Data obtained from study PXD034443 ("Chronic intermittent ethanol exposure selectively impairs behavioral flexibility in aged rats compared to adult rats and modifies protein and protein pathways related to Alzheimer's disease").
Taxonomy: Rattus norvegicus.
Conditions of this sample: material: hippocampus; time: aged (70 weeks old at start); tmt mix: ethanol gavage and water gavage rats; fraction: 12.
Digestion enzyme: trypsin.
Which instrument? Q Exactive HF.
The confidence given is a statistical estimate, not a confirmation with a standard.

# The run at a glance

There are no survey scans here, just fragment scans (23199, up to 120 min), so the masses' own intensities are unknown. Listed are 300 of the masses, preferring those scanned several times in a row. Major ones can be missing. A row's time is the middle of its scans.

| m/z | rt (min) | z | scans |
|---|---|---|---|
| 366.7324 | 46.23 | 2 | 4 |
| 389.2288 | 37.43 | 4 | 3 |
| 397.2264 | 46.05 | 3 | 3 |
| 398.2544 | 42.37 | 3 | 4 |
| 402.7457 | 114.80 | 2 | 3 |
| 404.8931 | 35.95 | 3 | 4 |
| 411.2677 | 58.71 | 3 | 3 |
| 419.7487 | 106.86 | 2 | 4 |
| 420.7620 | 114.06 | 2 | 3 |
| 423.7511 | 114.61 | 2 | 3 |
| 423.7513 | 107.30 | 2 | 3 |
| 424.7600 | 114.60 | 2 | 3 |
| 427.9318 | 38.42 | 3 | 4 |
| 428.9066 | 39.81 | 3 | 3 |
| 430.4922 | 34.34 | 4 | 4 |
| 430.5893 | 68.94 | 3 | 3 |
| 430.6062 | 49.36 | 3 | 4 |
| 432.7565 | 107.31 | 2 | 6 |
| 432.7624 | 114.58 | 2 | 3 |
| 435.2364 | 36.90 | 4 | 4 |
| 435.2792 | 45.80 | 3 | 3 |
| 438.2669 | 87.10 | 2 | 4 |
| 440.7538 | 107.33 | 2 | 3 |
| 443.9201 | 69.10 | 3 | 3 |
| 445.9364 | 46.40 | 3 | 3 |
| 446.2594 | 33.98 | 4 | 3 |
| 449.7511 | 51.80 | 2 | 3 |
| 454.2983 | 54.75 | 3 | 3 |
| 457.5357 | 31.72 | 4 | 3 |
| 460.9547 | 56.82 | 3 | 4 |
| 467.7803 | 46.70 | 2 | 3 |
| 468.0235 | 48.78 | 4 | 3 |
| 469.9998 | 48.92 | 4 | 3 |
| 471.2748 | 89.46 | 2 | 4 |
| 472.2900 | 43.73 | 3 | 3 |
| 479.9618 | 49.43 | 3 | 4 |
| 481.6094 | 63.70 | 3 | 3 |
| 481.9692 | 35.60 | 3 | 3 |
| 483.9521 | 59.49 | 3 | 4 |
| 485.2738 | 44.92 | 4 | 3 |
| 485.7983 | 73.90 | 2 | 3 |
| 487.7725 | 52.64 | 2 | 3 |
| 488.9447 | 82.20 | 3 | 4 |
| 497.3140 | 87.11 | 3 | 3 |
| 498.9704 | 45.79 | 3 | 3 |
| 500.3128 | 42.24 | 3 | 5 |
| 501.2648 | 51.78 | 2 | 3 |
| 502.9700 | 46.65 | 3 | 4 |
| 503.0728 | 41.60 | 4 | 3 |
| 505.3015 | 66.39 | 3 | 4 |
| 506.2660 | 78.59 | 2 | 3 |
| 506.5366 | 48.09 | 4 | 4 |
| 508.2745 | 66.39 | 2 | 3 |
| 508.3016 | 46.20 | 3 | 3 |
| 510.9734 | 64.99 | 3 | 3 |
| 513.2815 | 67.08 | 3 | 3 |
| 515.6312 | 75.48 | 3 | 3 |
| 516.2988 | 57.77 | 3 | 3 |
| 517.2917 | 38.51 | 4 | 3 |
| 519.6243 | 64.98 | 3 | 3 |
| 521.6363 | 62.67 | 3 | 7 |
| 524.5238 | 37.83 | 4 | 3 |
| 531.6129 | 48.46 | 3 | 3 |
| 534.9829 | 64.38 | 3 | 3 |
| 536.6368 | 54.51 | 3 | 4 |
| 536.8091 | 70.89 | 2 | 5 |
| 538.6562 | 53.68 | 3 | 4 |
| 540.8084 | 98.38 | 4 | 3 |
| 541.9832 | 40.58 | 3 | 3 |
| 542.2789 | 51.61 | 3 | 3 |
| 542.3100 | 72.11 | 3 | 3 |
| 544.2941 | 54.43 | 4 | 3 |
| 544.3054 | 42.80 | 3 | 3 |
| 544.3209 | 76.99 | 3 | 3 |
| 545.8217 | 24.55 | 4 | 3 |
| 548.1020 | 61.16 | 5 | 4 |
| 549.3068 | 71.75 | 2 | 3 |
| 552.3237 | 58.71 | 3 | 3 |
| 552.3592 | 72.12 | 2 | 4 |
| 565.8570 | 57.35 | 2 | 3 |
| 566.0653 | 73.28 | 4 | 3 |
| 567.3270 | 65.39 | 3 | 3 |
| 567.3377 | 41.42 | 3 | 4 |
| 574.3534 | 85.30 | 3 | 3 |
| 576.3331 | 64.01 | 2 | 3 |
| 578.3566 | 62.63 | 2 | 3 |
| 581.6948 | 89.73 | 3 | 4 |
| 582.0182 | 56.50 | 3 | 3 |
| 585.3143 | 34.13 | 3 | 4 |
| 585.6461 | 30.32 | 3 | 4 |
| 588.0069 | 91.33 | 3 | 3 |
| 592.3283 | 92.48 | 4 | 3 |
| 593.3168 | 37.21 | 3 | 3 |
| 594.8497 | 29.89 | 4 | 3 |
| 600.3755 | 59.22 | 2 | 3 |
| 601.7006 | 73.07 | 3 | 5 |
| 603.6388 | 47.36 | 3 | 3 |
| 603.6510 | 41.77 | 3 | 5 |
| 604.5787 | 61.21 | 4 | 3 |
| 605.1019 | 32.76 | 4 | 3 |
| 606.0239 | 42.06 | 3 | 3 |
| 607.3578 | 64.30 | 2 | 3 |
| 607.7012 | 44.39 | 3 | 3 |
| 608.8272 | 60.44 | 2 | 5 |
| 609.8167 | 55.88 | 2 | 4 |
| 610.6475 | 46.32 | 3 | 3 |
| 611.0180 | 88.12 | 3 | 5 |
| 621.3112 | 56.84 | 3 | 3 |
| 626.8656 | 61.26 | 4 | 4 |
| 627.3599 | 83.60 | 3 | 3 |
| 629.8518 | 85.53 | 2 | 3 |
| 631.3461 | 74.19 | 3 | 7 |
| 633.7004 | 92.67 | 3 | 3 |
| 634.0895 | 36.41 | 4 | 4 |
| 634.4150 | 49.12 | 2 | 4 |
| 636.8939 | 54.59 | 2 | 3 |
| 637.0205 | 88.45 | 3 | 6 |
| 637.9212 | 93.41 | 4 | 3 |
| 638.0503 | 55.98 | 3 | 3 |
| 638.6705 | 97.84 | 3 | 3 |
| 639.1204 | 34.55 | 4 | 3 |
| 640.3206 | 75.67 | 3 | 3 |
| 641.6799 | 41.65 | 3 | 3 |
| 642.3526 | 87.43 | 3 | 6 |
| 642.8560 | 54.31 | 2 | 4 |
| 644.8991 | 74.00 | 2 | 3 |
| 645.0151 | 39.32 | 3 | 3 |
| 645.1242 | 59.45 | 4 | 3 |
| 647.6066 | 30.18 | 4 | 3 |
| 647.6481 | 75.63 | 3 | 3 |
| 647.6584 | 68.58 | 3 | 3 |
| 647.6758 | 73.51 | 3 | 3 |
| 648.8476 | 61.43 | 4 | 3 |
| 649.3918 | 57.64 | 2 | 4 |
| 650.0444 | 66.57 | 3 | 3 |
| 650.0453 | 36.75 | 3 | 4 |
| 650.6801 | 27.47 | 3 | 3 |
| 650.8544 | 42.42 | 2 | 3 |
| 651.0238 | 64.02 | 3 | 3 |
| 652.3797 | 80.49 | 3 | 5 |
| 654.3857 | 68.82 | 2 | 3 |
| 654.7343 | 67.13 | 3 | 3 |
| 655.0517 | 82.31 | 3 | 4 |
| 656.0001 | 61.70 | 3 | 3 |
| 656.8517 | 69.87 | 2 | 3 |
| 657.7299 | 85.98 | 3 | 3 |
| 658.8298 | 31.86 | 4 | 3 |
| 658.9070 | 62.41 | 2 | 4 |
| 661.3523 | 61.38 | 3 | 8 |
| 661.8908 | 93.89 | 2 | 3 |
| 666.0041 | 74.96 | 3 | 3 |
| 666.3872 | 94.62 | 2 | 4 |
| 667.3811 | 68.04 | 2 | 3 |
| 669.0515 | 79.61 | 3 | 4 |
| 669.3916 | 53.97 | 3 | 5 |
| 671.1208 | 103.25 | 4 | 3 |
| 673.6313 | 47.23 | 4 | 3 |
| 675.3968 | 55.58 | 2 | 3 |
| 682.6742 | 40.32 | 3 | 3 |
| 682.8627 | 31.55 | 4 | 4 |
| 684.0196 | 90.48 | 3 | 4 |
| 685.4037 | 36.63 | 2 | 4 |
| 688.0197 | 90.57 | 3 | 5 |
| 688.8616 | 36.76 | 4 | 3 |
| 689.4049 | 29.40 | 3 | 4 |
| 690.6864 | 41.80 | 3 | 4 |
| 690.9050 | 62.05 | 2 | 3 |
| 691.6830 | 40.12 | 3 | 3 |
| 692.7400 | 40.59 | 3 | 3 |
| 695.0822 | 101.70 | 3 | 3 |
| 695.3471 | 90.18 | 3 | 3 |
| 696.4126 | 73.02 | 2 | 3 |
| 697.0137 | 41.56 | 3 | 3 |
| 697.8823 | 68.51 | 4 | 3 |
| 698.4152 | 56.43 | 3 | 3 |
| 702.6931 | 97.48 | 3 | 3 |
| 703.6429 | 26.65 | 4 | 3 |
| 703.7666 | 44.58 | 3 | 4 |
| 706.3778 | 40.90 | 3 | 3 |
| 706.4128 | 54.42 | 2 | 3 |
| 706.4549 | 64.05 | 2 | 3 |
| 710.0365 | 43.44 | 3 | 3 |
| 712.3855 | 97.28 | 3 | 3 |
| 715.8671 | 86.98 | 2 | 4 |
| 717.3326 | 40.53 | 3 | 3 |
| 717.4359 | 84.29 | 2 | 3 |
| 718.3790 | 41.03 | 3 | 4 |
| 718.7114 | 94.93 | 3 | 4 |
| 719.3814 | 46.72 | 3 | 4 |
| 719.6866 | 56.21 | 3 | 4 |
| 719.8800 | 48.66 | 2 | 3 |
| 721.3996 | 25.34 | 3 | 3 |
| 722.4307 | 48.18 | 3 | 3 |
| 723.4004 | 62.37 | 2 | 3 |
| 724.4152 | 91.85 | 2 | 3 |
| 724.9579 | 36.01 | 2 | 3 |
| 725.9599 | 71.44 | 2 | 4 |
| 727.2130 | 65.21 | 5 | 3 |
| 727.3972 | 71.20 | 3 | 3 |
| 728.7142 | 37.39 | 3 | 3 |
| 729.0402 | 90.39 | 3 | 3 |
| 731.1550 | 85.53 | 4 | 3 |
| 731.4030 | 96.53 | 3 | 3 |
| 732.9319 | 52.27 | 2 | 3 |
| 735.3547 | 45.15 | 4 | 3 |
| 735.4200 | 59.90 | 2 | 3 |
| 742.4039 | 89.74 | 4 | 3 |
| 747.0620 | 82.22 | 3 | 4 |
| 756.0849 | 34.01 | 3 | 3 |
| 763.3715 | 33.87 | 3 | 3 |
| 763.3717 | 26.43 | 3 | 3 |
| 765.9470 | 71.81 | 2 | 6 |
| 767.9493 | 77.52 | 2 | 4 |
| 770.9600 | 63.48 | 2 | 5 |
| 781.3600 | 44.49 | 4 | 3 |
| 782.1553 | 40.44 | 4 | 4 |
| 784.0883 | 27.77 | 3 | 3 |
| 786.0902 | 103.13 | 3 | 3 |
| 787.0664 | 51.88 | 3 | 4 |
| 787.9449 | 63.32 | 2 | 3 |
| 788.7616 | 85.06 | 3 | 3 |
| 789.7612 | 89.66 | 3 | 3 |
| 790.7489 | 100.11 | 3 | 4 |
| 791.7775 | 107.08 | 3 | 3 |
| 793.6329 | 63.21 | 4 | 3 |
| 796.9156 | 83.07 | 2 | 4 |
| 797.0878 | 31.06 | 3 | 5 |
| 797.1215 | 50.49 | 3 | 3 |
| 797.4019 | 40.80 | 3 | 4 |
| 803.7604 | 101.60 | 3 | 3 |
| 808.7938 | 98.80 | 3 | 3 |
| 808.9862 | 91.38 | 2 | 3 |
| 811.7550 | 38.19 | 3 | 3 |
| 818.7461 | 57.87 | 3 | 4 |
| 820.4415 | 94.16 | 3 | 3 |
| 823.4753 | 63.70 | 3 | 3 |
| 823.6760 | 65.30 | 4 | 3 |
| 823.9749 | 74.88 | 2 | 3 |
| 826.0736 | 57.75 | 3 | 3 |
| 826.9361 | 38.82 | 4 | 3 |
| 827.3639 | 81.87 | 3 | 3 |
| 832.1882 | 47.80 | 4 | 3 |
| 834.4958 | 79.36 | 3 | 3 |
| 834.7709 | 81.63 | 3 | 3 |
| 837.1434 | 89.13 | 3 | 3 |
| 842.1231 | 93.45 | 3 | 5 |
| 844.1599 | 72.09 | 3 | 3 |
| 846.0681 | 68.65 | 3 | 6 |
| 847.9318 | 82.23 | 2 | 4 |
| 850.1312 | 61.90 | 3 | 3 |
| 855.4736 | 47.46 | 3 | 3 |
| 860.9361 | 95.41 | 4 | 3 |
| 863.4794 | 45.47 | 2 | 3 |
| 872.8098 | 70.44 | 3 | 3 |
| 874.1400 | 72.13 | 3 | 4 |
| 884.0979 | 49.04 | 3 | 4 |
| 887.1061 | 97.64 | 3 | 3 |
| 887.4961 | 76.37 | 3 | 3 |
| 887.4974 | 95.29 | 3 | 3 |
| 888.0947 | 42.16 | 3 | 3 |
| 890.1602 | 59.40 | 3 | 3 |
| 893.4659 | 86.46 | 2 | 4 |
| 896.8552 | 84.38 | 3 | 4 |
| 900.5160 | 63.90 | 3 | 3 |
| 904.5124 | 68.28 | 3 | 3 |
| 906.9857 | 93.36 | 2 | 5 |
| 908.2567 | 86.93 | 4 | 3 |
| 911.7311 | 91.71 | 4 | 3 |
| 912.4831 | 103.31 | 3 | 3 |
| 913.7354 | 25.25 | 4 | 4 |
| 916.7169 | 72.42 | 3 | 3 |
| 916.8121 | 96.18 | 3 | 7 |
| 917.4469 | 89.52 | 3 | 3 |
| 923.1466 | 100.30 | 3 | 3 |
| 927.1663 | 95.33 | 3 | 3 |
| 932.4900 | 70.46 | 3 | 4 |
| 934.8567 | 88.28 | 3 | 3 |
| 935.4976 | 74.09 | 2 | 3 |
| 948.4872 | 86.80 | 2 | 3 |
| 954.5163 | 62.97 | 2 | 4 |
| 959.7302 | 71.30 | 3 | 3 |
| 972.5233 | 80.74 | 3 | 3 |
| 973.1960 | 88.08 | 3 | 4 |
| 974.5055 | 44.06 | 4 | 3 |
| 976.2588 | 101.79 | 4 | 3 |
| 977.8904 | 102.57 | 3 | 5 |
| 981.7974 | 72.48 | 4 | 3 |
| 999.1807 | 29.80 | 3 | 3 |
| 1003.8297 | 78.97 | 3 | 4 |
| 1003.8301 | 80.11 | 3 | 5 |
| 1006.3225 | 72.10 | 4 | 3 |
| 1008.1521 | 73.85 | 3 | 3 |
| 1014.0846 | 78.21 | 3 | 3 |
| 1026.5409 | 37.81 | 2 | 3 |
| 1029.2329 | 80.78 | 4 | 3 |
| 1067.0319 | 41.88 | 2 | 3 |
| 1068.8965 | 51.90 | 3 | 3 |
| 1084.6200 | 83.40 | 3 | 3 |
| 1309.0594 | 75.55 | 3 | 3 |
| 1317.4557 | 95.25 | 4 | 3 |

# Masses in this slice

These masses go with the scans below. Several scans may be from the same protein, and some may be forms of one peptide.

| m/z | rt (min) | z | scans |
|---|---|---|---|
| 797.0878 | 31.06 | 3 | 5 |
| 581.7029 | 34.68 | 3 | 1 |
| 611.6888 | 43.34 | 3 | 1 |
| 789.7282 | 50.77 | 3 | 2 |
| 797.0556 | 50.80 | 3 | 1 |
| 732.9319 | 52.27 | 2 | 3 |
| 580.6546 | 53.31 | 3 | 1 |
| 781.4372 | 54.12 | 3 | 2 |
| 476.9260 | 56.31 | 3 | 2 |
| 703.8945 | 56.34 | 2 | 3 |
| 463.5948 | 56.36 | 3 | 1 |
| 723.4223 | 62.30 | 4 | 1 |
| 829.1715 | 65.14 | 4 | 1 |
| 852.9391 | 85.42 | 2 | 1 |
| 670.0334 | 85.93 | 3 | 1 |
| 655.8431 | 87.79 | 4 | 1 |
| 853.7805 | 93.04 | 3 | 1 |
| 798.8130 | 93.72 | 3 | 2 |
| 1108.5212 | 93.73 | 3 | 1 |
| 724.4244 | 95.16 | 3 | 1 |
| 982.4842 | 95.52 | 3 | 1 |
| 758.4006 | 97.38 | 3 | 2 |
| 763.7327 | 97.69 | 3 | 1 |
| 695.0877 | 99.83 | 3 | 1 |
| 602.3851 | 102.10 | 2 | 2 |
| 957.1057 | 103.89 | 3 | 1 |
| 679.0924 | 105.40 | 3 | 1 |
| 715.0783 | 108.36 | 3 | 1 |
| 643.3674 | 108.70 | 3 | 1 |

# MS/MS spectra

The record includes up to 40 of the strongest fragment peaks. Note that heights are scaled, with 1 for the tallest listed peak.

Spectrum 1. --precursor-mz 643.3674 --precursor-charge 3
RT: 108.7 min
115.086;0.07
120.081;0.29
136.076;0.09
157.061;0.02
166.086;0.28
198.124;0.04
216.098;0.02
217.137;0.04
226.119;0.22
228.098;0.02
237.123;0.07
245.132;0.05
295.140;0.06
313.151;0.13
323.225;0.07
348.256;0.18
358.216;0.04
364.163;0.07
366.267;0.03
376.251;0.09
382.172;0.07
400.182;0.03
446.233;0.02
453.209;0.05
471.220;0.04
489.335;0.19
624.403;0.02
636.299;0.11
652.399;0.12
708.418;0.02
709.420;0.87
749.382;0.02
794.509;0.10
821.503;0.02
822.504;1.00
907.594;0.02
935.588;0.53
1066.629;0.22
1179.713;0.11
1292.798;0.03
Peptide matches:
1. [TMTpro]-ALYGLLMLLPQSSAF - confident, 99%
Source protein: Protein VAC14 homolog (Vac14, Q80W92)
Interpreted peaks: y1 (166.086), y2 (237.123), y6 (636.299), y7 (749.382), b1 (376.251), b2 (489.335), b3 (652.399), b4 (709.420), b5 (822.504), b6 (935.588), b7 (1066.629), b8 (1179.713), b9 (1292.798), a1 (348.256), a3 (624.403), a5 (794.509), a6 (907.594), internal PQ-CO (198.124), internal QS (216.098), internal LM-CO (217.137), internal PQ (226.119), internal LM (245.132), internal PQS-H2O (295.140), internal PQS (313.151), internal LLM (358.216), internal PQSS (400.182), internal PQSSA (471.220), immonium F (120.081), immonium Y (136.076)

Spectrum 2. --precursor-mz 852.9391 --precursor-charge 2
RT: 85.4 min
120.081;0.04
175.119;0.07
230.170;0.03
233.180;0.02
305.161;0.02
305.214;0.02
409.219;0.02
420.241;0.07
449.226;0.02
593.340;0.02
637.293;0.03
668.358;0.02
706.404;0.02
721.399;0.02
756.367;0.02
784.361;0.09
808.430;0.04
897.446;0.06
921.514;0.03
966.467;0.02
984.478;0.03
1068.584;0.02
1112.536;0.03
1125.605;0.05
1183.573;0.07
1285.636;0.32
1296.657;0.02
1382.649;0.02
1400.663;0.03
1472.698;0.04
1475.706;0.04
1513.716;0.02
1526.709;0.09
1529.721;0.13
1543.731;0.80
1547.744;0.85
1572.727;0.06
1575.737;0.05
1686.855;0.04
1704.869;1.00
Peptide matches:
1. [TMTpro]-DC[Carbamidomethyl]GFLSQALSFR - confident, 99%
Source protein: Disks large homolog 4 (Dlg4, P31016)
Interpreted peaks: y1 (175.119), y3 (409.219), y5 (593.340), y6 (721.399), y7 (808.430), y8 (921.514), y9 (1068.584), y10 (1125.605), y11 (1285.636), b1 (420.241), b3 (637.293), b4 (784.361), b5 (897.446), b6 (984.478), b7 (1112.536), b8 (1183.573), b9 (1296.657), y2-NH3 (305.161), b6-H2O (966.467), a4 (756.367), parent (1704.869), immonium F (120.081), tag ion (305.214)

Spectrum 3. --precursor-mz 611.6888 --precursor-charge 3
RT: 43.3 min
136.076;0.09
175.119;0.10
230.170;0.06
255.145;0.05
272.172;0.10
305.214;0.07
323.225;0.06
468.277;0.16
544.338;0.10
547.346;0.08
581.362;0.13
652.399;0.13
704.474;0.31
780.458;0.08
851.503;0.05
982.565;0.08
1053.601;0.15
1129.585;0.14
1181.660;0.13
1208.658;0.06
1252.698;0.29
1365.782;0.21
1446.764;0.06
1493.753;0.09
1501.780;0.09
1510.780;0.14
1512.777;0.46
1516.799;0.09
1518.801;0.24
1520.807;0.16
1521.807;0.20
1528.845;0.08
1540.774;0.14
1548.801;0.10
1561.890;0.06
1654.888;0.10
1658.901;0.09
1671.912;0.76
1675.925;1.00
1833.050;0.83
Peptide matches:
1. [TMTpro]-YIAQAYDK[TMTpro]PR - confident, 99%
Source protein: Heat shock protein 75 kDa, mitochondrial (Trap1, Q5XHZ0)
Interpreted peaks: y1 (175.119), y2 (272.172), y3 (704.474), y5 (982.565), y6 (1053.601), y7 (1181.660), y8 (1252.698), y9 (1365.782), b1 (468.277), b2 (581.362), b3 (652.399), b4 (780.458), b5 (851.503), b7 (1129.585), b8 (1561.890), y2-NH3 (255.145), parent (1833.050), immonium Y (136.076), tag ion (305.214)

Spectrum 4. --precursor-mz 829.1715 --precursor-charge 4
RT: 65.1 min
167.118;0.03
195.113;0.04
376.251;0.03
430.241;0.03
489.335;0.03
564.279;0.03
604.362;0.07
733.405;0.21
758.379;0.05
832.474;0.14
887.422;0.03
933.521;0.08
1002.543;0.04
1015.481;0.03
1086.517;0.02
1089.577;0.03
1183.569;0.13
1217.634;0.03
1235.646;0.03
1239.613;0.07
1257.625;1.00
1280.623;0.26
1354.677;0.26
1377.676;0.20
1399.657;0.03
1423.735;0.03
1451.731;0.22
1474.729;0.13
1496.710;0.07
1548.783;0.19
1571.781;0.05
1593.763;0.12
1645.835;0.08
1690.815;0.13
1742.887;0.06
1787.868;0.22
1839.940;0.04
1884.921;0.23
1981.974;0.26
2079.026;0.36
Peptide matches: none found

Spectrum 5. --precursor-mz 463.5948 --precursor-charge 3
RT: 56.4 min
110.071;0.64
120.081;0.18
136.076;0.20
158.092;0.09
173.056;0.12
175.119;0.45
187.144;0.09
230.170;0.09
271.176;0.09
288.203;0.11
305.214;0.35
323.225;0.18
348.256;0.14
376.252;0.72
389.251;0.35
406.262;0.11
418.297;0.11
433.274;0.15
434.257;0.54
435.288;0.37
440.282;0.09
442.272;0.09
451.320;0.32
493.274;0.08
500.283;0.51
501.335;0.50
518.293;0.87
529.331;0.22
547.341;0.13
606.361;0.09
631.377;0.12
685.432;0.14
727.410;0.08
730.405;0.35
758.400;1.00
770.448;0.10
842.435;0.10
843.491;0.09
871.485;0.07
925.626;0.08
Peptide matches: unknown

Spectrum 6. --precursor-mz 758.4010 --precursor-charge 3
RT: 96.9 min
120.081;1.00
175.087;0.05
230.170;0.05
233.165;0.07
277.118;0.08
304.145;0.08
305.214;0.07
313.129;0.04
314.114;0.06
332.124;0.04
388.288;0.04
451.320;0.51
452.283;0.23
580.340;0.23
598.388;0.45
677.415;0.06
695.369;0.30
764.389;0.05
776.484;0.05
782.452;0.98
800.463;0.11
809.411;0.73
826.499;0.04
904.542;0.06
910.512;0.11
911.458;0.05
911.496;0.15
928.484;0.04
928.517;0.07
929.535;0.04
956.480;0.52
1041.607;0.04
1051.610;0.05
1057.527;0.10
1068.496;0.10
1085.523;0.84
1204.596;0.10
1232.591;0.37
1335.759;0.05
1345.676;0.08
Peptide matches:
1. [TMTpro]-FQDNFEFIQW[Oxidation]FK[TMTpro] - fairly confident, 90%
Source protein: Microtubule-associated protein RP/EB family member 3 (Mapre3, Q5XIT1)
Interpreted peaks: y1 (451.320), y2 (598.388), y3 (800.463), y4 (928.517), y5 (1041.607), y11 2+ (911.458), b1 (452.283), b2 (580.340), b3 (695.369), b4 (809.411), b5 (956.480), b6 (1085.523), b7 (1232.591), b8 (1345.676), y3-H2O (782.452), y4-H2O (910.512), y4-NH3 (911.496), b6-NH3 (1068.496), a5 (928.484), a6 (1057.527), a7 (1204.596), internal FE (277.118), immonium F (120.081), tag ion (305.214)

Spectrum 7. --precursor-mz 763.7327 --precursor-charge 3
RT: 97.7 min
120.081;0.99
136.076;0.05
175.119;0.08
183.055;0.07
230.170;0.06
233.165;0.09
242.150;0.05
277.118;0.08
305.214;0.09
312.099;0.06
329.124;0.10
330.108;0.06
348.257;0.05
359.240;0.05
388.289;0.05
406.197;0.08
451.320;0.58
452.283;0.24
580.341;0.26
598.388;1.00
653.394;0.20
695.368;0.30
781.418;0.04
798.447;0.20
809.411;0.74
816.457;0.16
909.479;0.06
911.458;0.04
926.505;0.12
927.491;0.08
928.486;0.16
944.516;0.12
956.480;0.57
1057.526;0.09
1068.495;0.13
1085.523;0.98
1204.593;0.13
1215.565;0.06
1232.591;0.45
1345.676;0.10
Against scan 6, this peptide measures about 16.00 Da heavier. The peaks in common include scan 6's b3, b4, b5, b6, b7, b8, y1 and y2. Shifted by that mass: scan 6's y3 to 816.457, y4 to 944.516.
Peptide matches:
1. [TMTpro]-FQDNFEFIQW[Dioxidation]FK[TMTpro] - fairly confident, 90%
Source protein: Microtubule-associated protein RP/EB family member 3 (Mapre3, Q5XIT1)
Interpreted peaks: y1 (451.320), y2 (598.388), y3 (816.457), y4 (944.516), b1 (452.283), b2 (580.341), b3 (695.368), b4 (809.411), b5 (956.480), b6 (1085.523), b7 (1232.591), b8 (1345.676), y3-H2O (798.447), y4-H2O (926.505), y4-NH3 (927.491), b6-NH3 (1068.495), b7-NH3 (1215.565), a4 (781.418), a5 (928.486), a6 (1057.526), a7 (1204.593), internal IQ (242.150), internal FE (277.118), immonium F (120.081), tag ion (305.214)

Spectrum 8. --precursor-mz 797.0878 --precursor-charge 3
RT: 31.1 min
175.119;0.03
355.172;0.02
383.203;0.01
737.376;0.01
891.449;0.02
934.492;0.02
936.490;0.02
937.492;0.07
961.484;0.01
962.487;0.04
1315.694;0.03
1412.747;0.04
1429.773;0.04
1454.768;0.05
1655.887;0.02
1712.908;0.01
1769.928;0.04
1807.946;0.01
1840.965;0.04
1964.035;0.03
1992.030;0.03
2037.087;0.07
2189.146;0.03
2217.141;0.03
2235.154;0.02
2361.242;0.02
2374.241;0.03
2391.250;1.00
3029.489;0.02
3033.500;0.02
Peptide matches: no confident match

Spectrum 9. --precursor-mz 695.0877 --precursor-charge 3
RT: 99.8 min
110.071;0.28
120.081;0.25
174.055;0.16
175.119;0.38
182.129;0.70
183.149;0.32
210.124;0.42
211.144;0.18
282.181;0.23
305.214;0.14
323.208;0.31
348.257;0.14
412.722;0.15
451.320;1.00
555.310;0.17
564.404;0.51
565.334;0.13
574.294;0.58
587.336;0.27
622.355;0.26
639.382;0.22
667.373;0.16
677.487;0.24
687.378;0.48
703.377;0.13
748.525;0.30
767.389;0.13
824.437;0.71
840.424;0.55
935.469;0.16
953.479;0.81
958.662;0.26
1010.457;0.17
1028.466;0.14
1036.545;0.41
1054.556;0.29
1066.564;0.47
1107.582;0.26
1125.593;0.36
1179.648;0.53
Peptide matches:
1. [TMTpro]-M[Oxidation]GLW[Dioxidation]ITAPIALLK[TMTpro] - fairly confident, 90%
Source protein: CDP-diacylglycerol--inositol 3-phosphatidyltransferase (Cdipt, P70500)
Interpreted peaks: y1 (451.320), y2 (564.404), y3 (677.487), y4 (748.525), y6 (958.662), b3 (622.355), b4 (840.424), b6 (1054.556), b7 (1125.593), b6-H2O (1036.545), b7-H2O (1107.582), internal API (282.181), tag ion (305.214)

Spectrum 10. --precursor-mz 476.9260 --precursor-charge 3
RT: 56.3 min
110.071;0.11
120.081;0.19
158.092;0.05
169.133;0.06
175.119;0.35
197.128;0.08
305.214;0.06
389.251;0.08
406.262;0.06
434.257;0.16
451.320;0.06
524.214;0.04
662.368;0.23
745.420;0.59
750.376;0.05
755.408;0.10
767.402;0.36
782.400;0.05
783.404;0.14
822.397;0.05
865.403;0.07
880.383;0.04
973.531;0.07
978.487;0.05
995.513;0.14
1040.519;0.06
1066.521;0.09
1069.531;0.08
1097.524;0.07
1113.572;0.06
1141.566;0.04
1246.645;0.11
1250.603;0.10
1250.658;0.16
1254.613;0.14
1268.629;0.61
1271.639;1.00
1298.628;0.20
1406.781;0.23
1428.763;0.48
Peptide matches:
1. [TMTpro]-EIDGGLETIR and a sodium ion in place of a proton (+21.982 Da), position not fixed by the fragments - fairly confident, 90%
Source protein: Electron transfer flavoprotein subunit beta (Etfb, Q68FU3)
Interpreted peaks: y1 (175.119), y3 (389.251), y7 (745.420), y9 (995.513), b1 (434.257), b7 (1040.519), b8 (1141.566), y1-NH3 (158.092), y8-NH3 (865.403), y9-NH3 (978.487), a1 (406.262), a8 (1113.572), parent (1428.763), tag ion (305.214)

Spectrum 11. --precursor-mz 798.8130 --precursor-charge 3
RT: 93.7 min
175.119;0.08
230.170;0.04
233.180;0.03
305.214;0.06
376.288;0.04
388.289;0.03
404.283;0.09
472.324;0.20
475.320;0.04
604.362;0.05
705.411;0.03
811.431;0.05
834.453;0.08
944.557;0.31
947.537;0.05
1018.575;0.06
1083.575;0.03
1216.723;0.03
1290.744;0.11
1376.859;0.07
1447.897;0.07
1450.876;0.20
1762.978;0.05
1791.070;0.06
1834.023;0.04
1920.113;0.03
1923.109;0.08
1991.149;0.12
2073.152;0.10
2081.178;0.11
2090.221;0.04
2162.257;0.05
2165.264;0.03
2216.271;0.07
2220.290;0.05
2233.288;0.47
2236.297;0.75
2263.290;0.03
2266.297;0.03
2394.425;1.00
Peptide matches:
1. [TMTpro]-VAETELAK[TMTpro]PLFDALLR - confident, 99%
Source protein: Lysosomal-trafficking regulator (Lyst, A0A8I6B436)
Interpreted peaks: y1 (175.119), y4 (472.324), y8 (944.557), y9 (1376.859), y10 (1447.897), y13 (1791.070), y14 (1920.113), y15 (1991.149), b1 (404.283), b2 (475.320), b3 (604.362), b4 (705.411), b5 (834.453), b6 (947.537), b7 (1018.575), b8 (1450.876), b12 (1923.109), b14-NH3 (2090.221), a1 (376.288), parent (2394.425), tag ion (305.214)

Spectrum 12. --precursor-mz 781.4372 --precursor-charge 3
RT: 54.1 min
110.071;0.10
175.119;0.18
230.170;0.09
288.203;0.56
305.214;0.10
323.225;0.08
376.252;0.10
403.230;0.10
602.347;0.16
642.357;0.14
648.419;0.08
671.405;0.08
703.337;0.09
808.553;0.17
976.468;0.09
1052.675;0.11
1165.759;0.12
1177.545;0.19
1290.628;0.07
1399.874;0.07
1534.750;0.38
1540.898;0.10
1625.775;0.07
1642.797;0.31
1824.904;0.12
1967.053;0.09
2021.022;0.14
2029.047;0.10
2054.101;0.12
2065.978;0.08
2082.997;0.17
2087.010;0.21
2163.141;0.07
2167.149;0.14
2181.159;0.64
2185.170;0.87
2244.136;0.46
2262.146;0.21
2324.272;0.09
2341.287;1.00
Peptide matches:
1. [TMTpro]-AK[TMTpro]PFLSNSSVGQDDIR - confident, 99%
Source protein: SH3 and PX domain-containing protein 2B (Sh3pxd2b, M0RCP2)
Interpreted peaks: y1 (175.119), y2 (288.203), y3 (403.230), y6 (703.337), y9 (976.468), y11 (1177.545), y12 (1290.628), y14 (1534.750), y15 (1967.053), b1 (376.252), b2 (808.553), b4 (1052.675), b5 (1165.759), b9 (1540.898), tag ion (305.214)

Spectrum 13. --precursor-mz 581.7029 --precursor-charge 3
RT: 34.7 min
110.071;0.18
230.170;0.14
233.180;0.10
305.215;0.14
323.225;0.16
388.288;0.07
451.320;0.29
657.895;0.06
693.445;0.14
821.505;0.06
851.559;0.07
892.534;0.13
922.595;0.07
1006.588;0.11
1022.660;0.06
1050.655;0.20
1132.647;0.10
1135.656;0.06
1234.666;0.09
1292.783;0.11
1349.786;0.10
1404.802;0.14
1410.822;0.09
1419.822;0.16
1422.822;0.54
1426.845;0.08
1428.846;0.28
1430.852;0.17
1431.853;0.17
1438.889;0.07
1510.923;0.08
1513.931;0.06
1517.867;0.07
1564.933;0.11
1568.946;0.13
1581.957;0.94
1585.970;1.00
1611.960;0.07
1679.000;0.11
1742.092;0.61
Peptide matches:
1. [TMTpro]-K[TMTpro]NAQLEK[TMTpro] - confident, 99%
Source protein: Glutamate receptor ionotropic, kainate 2 (Grik2, P42260)
Interpreted peaks: y1 (451.320), y3 (693.445), y4 (821.505), y5 (892.534), y6 (1006.588), b2 (851.559), b3 (922.595), b4 (1050.655), b6 (1292.783), a4 (1022.660), tag ion (305.215)

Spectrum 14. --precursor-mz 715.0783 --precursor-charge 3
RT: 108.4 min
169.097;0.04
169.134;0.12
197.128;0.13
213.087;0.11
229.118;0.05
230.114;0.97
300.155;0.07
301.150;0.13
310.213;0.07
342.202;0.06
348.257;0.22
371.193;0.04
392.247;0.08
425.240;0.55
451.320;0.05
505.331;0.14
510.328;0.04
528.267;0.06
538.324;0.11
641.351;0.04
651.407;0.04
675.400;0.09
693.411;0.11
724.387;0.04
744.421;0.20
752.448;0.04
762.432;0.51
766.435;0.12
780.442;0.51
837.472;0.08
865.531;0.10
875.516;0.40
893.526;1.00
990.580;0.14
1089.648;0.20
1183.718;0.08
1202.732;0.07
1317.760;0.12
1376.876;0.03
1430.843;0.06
Peptide matches:
1. [TMTpro]-SISTSLPVLDLIDAIAPN - confident, 99%
Source protein: Plastin 1 (Pls1, A0A0G2QC04)
Interpreted peaks: y2 (230.114), y3 (301.150), b1 (392.247), b2 (505.331), b4 (693.411), b5 (780.442), b6 (893.526), b7 (990.580), b8 (1089.648), b9 (1202.732), b10 (1317.760), b11 (1430.843), y2-NH3 (213.087), b4-H2O (675.400), b5-H2O (762.432), b6-H2O (875.516), a5 (752.448), a6 (865.531), internal AP (169.097), internal PV-CO (169.134), internal PV (197.128), internal LD (229.118), internal IDA (300.155), internal LPV (310.213), internal LDL (342.202), internal DAIA (371.193), internal PVLD (425.240), internal PVLDL (538.324), internal PVLDLI (651.407)

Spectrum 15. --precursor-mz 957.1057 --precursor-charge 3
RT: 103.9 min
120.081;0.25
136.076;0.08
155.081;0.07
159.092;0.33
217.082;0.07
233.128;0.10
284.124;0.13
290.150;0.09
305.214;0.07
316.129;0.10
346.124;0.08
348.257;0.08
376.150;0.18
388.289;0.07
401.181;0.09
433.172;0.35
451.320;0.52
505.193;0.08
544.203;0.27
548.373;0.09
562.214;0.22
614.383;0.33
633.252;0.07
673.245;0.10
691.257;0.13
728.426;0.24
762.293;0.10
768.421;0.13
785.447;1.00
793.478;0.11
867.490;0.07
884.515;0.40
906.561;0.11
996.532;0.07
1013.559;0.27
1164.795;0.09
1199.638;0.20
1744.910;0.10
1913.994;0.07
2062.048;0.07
Peptide matches:
1. [Acetyl]-SGPYDEASEEITDSFWEVGNYK[TMTpro] - confident, 99%
Source protein: Protein kinase C and casein kinase substrate in neurons protein 1 (Pacsin1, Q9Z0W5)
Interpreted peaks: y1 (451.320), y2 (614.383), y3 (728.426), y4 (785.447), y5 (884.515), y6 (1013.559), y7 (1199.638), b3 (284.124), b5 (562.214), b6 (691.257), b7 (762.293), y4-NH3 (768.421), y5-NH3 (867.490), y6-NH3 (996.532), b5-H2O (544.203), b6-H2O (673.245), internal GP (155.081), internal SE (217.082), internal WE (316.129), internal SEE (346.124), internal PYD (376.150), internal GPYD (433.172), internal PYDE (505.193), immonium F (120.081), immonium Y (136.076), immonium W (159.092), tag ion (305.214)

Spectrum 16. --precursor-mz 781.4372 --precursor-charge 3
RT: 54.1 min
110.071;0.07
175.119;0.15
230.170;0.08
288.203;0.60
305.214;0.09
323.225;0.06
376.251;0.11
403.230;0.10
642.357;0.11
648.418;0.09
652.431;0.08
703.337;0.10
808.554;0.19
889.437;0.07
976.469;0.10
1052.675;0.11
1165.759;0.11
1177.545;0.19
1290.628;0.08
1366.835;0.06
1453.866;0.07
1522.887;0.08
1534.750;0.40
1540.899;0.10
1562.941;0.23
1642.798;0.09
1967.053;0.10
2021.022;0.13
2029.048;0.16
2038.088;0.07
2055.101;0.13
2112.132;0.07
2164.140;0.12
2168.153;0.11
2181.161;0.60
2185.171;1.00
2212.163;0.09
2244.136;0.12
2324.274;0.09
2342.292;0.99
Same precursor as scan 12 and at about the same time. The peaks in common include that scan's y2, y3, y6, y9, y11, y12, y14 and y15.
Peptide matches:
1. [TMTpro]-AK[TMTpro]PFLSNSSVGQDDIR - confident, 99%
Source protein: SH3 and PX domain-containing protein 2B (Sh3pxd2b, M0RCP2)
Interpreted peaks: y1 (175.119), y2 (288.203), y3 (403.230), y6 (703.337), y8 (889.437), y9 (976.469), y11 (1177.545), y12 (1290.628), y14 (1534.750), y15 (1967.053), b1 (376.251), b2 (808.554), b4 (1052.675), b5 (1165.759), b7 (1366.835), b8 (1453.866), b9 (1540.899), b14 (2055.101), b9-H2O (1522.887), b14-NH3 (2038.088), parent (2342.292), tag ion (305.214)

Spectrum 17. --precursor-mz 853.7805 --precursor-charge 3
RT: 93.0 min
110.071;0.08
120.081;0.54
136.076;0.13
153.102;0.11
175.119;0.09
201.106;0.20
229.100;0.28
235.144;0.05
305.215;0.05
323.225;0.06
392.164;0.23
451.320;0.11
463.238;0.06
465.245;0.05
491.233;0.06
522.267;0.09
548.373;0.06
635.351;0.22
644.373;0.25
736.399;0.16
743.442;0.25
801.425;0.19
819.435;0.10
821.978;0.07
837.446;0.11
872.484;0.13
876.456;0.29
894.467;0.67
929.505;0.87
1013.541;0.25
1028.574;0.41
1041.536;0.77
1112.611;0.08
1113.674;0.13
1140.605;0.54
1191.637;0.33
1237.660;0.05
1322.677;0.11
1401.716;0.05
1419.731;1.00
Peptide matches:
1. [TMTpro]-C[Carbamidomethyl]GLTTGFVPMYVGEVSPTALR - confident, 99%
Source protein: Solute carrier family 2, facilitated glucose transporter member 1 (Slc2a1, P11167)
Interpreted peaks: y1 (175.119), y6 (644.373), y7 (743.442), y8 (872.484), y9 (929.505), y10 (1028.574), y11 (1191.637), y12 (1322.677), y13 (1419.731), b1 (465.245), b2 (522.267), b3 (635.351), b4 (736.399), b5 (837.446), b6 (894.467), b7 (1041.536), b8 (1140.605), b9 (1237.660), y13-H2O (1401.716), b5-H2O (819.435), b6-H2O (876.456), a7 (1013.541), a8 (1112.611), internal PM-CO (201.106), internal PM (229.100), internal PMY (392.164), internal VPMY (491.233), immonium F (120.081), immonium Y (136.076), tag ion (305.215)

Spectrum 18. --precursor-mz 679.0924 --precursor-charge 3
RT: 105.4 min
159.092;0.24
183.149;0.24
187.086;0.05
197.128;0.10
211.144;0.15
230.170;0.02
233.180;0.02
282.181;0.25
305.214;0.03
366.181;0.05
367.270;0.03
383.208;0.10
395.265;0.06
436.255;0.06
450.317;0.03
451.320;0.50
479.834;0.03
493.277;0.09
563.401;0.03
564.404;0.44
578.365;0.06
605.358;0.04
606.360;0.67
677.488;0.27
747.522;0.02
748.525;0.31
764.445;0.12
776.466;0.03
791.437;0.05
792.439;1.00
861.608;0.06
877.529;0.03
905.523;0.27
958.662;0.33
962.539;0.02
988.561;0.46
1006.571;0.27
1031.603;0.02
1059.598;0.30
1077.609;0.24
Compared with scan 9, the neutral mass is about 47.99 Da lighter. Shared peaks include scan 9's y1, y2, y3, y4 and y6. Shifted by that mass: scan 9's b4 to 792.439, b6 to 1006.571, b7 to 1077.609.
Peptide matches:
1. [TMTpro]-MGLWITAPIALLK[TMTpro] - confident, 99%
Source protein: CDP-diacylglycerol--inositol 3-phosphatidyltransferase (Cdipt, P70500)
Interpreted peaks: y1 (451.320), y2 (564.404), y3 (677.488), y4 (748.525), y5 (861.608), y6 (958.662), y6 2+ (479.834), b1 (436.255), b2 (493.277), b3 (606.360), b4 (792.439), b5 (905.523), b6 (1006.571), b7 (1077.609), b6-H2O (988.561), b7-H2O (1059.598), a3 (578.365), a4 (764.445), a5 (877.529), internal PI-CO (183.149), internal PI (211.144), internal API (282.181), internal PIAL (395.265), immonium W (159.092), tag ion (305.214)

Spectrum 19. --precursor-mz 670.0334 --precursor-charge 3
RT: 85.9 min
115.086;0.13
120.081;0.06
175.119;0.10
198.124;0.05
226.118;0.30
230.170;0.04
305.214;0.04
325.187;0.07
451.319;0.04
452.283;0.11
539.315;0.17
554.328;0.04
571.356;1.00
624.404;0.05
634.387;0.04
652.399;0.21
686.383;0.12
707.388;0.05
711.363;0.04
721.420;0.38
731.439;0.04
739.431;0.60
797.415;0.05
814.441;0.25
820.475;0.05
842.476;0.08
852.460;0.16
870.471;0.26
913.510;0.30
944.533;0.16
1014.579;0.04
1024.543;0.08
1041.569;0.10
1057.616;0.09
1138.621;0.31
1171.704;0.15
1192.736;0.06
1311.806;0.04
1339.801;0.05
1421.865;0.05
Peptide matches:
1. [TMTpro]-FSLSMPQVQDPSLVR - confident, 99%
Source protein: Receptor-type tyrosine-protein phosphatase F (Ptprf, Q64604)
Interpreted peaks: y1 (175.119), y5 (571.356), y6 (686.383), y7 (814.441), y8 (913.510), y9 (1041.569), y10 (1138.621), b1 (452.283), b2 (539.315), b3 (652.399), b4 (739.431), b5 (870.471), y5-NH3 (554.328), y7-NH3 (797.415), y9-NH3 (1024.543), b3-H2O (634.387), b4-H2O (721.420), b5-H2O (852.460), a3 (624.404), a5 (842.476), internal PQ-CO (198.124), internal PQ (226.118), internal PQV (325.187), immonium F (120.081), tag ion (305.214)

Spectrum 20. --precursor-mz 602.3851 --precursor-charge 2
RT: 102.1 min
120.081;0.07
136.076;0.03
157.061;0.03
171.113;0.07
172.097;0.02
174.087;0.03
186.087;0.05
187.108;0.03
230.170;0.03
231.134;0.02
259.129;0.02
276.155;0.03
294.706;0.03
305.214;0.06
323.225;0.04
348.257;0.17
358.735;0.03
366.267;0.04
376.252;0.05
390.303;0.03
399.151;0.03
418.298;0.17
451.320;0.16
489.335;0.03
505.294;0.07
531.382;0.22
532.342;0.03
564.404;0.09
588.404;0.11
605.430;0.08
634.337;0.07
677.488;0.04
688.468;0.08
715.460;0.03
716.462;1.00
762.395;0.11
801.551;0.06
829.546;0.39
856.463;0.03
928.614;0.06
Peptide matches: unknown

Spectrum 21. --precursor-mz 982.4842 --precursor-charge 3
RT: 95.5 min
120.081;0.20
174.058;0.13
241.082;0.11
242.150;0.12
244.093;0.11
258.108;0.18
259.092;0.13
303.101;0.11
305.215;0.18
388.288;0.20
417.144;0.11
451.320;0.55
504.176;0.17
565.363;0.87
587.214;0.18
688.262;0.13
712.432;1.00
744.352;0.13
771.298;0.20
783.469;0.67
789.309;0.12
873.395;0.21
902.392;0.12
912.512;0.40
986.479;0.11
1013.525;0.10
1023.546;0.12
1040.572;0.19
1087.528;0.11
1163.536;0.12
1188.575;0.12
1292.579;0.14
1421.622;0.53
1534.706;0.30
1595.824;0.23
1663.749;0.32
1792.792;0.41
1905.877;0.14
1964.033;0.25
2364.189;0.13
Peptide matches:
1. [Acetyl]-MENSTTTISREELEELQEAFNK[TMTpro] - confident, 99%
Source protein: Plastin 1 (Pls1, A0A0G2QC04)
Interpreted peaks: y1 (451.320), y2 (565.363), y3 (712.432), y4 (783.469), y5 (912.512), y6 (1040.572), y14 2+ (1013.525), b1 (174.058), b2 (303.101), b3 (417.144), b4 (504.176), b10 (1163.536), b11 (1292.579), b12 (1421.622), b13 (1534.706), b14 (1663.749), b15 (1792.792), b16 (1905.877), y6-NH3 (1023.546), b5-H2O (587.214), b6-H2O (688.262), b7-H2O (789.309), b8-H2O (902.392), internal EE-H2O (241.082), internal LQ (242.150), internal EN (244.093), internal QE (258.108), internal EE (259.092), immonium F (120.081), tag ion (305.215)

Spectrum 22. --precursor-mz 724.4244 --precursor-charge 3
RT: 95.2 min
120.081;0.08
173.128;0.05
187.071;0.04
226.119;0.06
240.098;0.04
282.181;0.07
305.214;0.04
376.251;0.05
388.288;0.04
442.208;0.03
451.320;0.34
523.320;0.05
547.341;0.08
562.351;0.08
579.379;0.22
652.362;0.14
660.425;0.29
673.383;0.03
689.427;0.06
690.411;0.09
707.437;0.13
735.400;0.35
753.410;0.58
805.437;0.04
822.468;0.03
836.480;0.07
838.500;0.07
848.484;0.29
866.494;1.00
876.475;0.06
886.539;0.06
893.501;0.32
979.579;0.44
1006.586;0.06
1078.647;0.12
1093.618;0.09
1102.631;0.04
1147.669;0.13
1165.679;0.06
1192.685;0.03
Peptide matches:
1. [TMTpro]-AFETLIVSLGEQQK[TMTpro] - confident, 99%
Source protein: Lysosomal-trafficking regulator (Lyst, A0A8I6B436)
Interpreted peaks: y1 (451.320), y2 (579.379), y3 (707.437), y4 (836.480), y5 (893.501), y6 (1006.586), y7 (1093.618), y8 (1192.685), b1 (376.251), b2 (523.320), b3 (652.362), b4 (753.410), b5 (866.494), b6 (979.579), b7 (1078.647), b8 (1165.679), y2-NH3 (562.351), y3-H2O (689.427), y3-NH3 (690.411), y5-NH3 (876.475), b4-H2O (735.400), b5-H2O (848.484), b8-H2O (1147.669), a5 (838.500), internal GE (187.071), immonium F (120.081), tag ion (305.214)

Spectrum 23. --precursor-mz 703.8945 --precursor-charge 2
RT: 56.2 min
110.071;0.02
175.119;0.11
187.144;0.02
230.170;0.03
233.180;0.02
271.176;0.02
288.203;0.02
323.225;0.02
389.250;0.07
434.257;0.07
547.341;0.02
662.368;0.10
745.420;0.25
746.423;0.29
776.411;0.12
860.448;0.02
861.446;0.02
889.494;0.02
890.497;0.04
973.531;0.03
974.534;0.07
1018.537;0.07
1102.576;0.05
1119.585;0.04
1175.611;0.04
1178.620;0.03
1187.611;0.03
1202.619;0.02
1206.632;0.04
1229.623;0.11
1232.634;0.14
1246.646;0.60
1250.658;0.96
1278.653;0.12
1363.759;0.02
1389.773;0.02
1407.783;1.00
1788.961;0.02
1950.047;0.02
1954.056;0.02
Relative to scan 10, the neutral mass is about 21.98 Da lighter. The peaks in common include that scan's b1, y1, y3 and y7. Moved by the same mass: that scan's b7 to 1018.537, b8 to 1119.585, y9 to 973.531.
Peptide matches:
1. [TMTpro]-EIDGGLETIR - confident, 99%
Source protein: Electron transfer flavoprotein subunit beta (Etfb, Q68FU3)
Interpreted peaks: y1 (175.119), y2 (288.203), y3 (389.250), y7 (745.420), y8 (860.448), y9 (973.531), b1 (434.257), b2 (547.341), b3 (662.368), b5 (776.411), b6 (889.494), b7 (1018.537), b8 (1119.585), y2-NH3 (271.176)

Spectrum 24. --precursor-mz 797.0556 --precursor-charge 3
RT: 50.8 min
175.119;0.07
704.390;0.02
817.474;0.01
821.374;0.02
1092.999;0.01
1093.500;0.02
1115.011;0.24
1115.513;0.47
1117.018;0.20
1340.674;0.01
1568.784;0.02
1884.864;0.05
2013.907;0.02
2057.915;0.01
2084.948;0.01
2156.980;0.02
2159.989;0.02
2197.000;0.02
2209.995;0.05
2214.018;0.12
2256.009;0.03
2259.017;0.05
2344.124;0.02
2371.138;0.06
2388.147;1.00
Peptide matches:
1. [TMTpro]-AEGAALSNATGAVESTSQAGDR with a sodium ion in place of a proton (+21.982 Da); the site is not settled - tentative, 40%
Source protein: Protein kinase C and casein kinase substrate in neurons protein 1 (Pacsin1, Q9Z0W5), if the peptide is right
Interpreted peaks: y1 (175.119), y8 (821.374), y20 (1884.864), y21 (2013.907), b5 (704.390), b6 (817.474), b14 (1568.784)

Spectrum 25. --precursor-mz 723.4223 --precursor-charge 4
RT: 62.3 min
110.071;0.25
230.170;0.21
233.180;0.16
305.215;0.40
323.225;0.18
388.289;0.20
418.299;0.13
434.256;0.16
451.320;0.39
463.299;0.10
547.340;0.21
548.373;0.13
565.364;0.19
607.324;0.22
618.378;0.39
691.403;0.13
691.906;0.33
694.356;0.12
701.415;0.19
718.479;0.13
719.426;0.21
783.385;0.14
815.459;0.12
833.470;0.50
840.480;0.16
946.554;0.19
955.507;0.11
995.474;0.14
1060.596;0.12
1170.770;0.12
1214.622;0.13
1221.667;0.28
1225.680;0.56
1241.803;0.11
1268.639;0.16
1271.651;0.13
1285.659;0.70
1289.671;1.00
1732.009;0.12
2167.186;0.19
Peptide matches:
1. [TMTpro]-ELATNLNVGTSSSAASSLK[TMTpro]K[TMTpro] - confident, 99%
Source protein: AT-rich interaction domain 1B (Arid1b, A0ABK0M6J6)
Interpreted peaks: y1 (451.320), y5 (1170.770), y6 (1241.803), y12 (1732.009), b1 (434.256), b2 (547.340), b3 (618.378), b4 (719.426), b5 (833.470), b6 (946.554), b7 (1060.596), b4-H2O (701.415), b5-H2O (815.459), tag ion (305.215)

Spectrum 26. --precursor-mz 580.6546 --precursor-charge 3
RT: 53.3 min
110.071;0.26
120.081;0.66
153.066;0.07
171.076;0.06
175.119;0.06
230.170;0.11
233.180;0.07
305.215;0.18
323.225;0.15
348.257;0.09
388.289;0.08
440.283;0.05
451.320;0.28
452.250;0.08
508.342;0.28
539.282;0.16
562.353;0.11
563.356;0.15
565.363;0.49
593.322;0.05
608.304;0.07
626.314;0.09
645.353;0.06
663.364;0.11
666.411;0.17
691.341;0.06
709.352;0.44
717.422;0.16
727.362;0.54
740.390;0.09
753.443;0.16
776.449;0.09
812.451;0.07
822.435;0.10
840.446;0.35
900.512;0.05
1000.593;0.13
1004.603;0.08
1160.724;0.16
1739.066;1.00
Peptide matches:
1. [TMTpro]-M[Oxidation]SSTIFSTGGK[TMTpro] - confident, 99%
Source protein: Serine/threonine-protein kinase PAK 2 (Pak2, Q64303)
Interpreted peaks: y1 (451.320), y2 (508.342), y3 (565.363), y4 (666.411), y5 (753.443), y6 (900.512), b1 (452.250), b2 (539.282), b3 (626.314), b4 (727.362), b5 (840.446), b3-H2O (608.304), b4-CH4SO (663.364), b4-H2O (709.352), b5-CH4SO (776.449), b5-H2O (822.435), a5 (812.451), immonium F (120.081), tag ion (305.215)

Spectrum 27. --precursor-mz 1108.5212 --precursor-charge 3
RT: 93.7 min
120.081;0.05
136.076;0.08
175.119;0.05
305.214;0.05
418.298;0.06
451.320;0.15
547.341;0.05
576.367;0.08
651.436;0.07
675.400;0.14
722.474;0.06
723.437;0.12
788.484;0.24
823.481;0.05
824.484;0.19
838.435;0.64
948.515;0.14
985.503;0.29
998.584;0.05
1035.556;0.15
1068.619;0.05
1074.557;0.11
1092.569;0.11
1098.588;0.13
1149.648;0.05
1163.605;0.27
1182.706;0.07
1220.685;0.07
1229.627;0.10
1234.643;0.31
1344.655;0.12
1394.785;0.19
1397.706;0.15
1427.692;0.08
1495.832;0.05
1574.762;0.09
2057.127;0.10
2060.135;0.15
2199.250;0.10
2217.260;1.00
Peptide matches:
1. [TMTpro]-IEQLC[Carbamidomethyl]SGAAYC[Carbamidomethyl]QFM[Oxidation]DMLFPGC[Carbamidomethyl]VHLR - confident, 99%
Source protein: Microtubule-associated protein RP/EB family member 3 (Mapre3, Q5XIT1)
Interpreted peaks: y1 (175.119), y7 (838.435), y8 (985.503), y9 (1098.588), y10 (1229.627), y11 (1344.655), b1 (418.298), b2 (547.341), b3 (675.400), b4 (788.484), b5 (948.515), b7 (1092.569), b8 (1163.605), b9 (1234.643), b10 (1397.706), y12-CH4SO (1427.692), y13-CH4SO (1574.762), b7-H2O (1074.557), immonium F (120.081), immonium Y (136.076), tag ion (305.214)

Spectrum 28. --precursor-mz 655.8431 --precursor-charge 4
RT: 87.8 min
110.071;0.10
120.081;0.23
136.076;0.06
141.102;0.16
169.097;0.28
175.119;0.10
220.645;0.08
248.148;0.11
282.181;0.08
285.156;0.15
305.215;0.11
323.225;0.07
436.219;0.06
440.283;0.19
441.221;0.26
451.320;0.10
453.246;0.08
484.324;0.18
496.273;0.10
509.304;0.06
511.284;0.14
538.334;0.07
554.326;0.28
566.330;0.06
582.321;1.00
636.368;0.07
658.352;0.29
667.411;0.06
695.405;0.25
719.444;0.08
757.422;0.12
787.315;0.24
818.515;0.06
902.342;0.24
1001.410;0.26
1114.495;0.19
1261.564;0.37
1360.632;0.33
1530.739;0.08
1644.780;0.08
Peptide matches:
1. [TMTpro]-NYLPAINGIVFLVDC[Carbamidomethyl]ADHER - confident, 99%
Source protein: Small COPII coat GTPase SAR1B (Sar1b, Q5HZY2)
Interpreted peaks: y1 (175.119), y3 (441.221), y6 (787.315), y7 (902.342), y8 (1001.410), y9 (1114.495), y10 (1261.564), y11 (1360.632), y13 (1530.739), y14 (1644.780), b2 (582.321), b3 (695.405), a2 (554.326), a3 (667.411), internal PA-CO (141.102), internal PA (169.097), internal LPA (282.181), internal ING (285.156), internal PAING (453.246), internal PAINGI (566.330), immonium H (110.071), immonium F (120.081), immonium Y (136.076), tag ion (305.215)

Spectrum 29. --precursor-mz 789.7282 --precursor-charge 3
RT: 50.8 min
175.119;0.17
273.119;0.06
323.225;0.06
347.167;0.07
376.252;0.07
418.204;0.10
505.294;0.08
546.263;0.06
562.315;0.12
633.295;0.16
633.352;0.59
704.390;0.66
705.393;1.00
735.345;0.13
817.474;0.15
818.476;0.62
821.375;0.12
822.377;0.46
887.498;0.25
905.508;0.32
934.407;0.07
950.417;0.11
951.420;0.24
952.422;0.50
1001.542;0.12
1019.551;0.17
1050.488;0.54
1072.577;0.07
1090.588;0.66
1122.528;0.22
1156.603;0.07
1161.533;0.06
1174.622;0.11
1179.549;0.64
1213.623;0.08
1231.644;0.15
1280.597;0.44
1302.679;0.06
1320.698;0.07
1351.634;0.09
Peptide matches:
1. [TMTpro]-AEGAALSNATGAVESTSQAGDR - confident, 99%
Source protein: Protein kinase C and casein kinase substrate in neurons protein 1 (Pacsin1, Q9Z0W5)
Interpreted peaks: y1 (175.119), y3 (347.167), y4 (418.204), y5 (546.263), y6 (633.295), y8 (821.375), y9 (950.417), b1 (376.252), b2 (505.294), b3 (562.315), b4 (633.352), b5 (704.390), b6 (817.474), y2-NH3 (273.119)

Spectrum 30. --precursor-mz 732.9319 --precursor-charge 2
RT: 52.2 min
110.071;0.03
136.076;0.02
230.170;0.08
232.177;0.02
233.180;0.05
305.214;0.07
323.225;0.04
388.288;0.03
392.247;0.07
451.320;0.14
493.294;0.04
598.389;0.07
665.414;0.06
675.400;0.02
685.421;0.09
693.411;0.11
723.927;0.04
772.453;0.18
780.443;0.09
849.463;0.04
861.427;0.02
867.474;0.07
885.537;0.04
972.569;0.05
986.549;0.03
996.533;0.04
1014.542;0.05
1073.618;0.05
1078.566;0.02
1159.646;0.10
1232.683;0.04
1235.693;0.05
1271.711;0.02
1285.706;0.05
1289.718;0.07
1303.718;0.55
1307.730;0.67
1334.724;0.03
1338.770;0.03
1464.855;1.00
Peptide matches:
1. [TMTpro]-STSISSFK[TMTpro] - confident, 99%
Source protein: Plastin 1 (Pls1, A0A0G2QC04)
Interpreted peaks: y1 (451.320), y2 (598.389), y3 (685.421), y4 (772.453), y5 (885.537), y6 (972.569), y7 (1073.618), b1 (392.247), b2 (493.294), b4 (693.411), b5 (780.443), b6 (867.474), b7 (1014.542), b4-H2O (675.400), b6-H2O (849.463), b7-H2O (996.533), a4 (665.414), a7 (986.549), parent-H2O 2+ (723.927), parent (1464.855), tag ion (305.214)

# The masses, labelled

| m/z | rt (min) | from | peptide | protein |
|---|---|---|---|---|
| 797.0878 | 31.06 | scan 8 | unassigned | - |
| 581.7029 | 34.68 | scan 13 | [TMTpro]-K[TMTpro]NAQLEK[TMTpro] | Grik2 |
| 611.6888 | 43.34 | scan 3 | [TMTpro]-YIAQAYDK[TMTpro]PR | Trap1 |
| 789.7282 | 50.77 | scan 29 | [TMTpro]-AEGAALSNATGAVESTSQAGDR | Pacsin1 |
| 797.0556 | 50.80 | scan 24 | [TMTpro]-AEGAALSNATGAVESTSQAGDR, carrying a sodium ion in place of a proton (+21.982 Da) at an undetermined site (only a guess) | Pacsin1, if the peptide is right |
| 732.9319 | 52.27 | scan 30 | [TMTpro]-STSISSFK[TMTpro] | Pls1 |
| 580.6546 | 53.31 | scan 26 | [TMTpro]-M[Oxidation]SSTIFSTGGK[TMTpro] | Pak2 |
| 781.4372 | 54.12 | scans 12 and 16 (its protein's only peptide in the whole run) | [TMTpro]-AK[TMTpro]PFLSNSSVGQDDIR | Sh3pxd2b (rests on one peptide) |
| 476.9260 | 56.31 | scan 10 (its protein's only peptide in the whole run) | [TMTpro]-EIDGGLETIR, carrying a sodium ion in place of a proton (+21.982 Da) at an undetermined site | Etfb (rests on one peptide) |
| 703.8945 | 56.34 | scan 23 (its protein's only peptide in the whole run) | [TMTpro]-EIDGGLETIR | Etfb (rests on one peptide) |
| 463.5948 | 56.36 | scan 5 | unassigned | - |
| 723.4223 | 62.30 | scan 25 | [TMTpro]-ELATNLNVGTSSSAASSLK[TMTpro]K[TMTpro] | Arid1b |
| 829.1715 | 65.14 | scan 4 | unassigned | - |
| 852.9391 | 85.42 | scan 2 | [TMTpro]-DC[Carbamidomethyl]GFLSQALSFR | Dlg4 |
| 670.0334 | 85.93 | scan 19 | [TMTpro]-FSLSMPQVQDPSLVR | Ptprf |
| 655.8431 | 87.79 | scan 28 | [TMTpro]-NYLPAINGIVFLVDC[Carbamidomethyl]ADHER | Sar1b |
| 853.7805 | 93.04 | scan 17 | [TMTpro]-C[Carbamidomethyl]GLTTGFVPMYVGEVSPTALR | Slc2a1 |
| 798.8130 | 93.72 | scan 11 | [TMTpro]-VAETELAK[TMTpro]PLFDALLR | Lyst |
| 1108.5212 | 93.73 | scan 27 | [TMTpro]-IEQLC[Carbamidomethyl]SGAAYC[Carbamidomethyl]QFM[Oxidation]DMLFPGC[Carbamidomethyl]VHLR | Mapre3 |
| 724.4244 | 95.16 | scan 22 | [TMTpro]-AFETLIVSLGEQQK[TMTpro] | Lyst |
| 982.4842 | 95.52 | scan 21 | [Acetyl]-MENSTTTISREELEELQEAFNK[TMTpro] | Pls1 |
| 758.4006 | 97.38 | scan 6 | [TMTpro]-FQDNFEFIQW[Oxidation]FK[TMTpro] | Mapre3 |
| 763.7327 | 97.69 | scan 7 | [TMTpro]-FQDNFEFIQW[Dioxidation]FK[TMTpro] | Mapre3 |
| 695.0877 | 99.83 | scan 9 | [TMTpro]-M[Oxidation]GLW[Dioxidation]ITAPIALLK[TMTpro] | Cdipt |
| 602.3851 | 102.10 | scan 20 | unassigned | - |
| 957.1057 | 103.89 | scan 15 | [Acetyl]-SGPYDEASEEITDSFWEVGNYK[TMTpro] | Pacsin1 |
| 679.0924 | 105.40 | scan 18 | [TMTpro]-MGLWITAPIALLK[TMTpro] | Cdipt |
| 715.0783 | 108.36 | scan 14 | [TMTpro]-SISTSLPVLDLIDAIAPN | Pls1 |
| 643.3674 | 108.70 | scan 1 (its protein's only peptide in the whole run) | [TMTpro]-ALYGLLMLLPQSSAF | Vac14 (rests on one peptide) |

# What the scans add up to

- Scans 6, 7 and 27: 2 peptides of Microtubule-associated protein RP/EB family member 3 (Mapre3, Q5XIT1). These scans cover residues 35-59 and 101-112 of its 281 residues.
- Scans 11 and 22: 2 peptides of Lysosomal-trafficking regulator (Lyst, A0A8I6B436). These scans cover residues 819-832 and 1144-1159 of its 3840 residues.
- Scans 14, 21 and 30: 3 peptides of Plastin 1 (Pls1, A0A0G2QC04). These scans cover residues 1-22, 544-551 and 554-571 of its 637 residues.
- Scans 15 and 29: 2 peptides of Protein kinase C and casein kinase substrate in neurons protein 1 (Pacsin1, Q9Z0W5). These scans cover residues 2-23 and 320-341 of its 441 residues. Scan 24 may belong here too.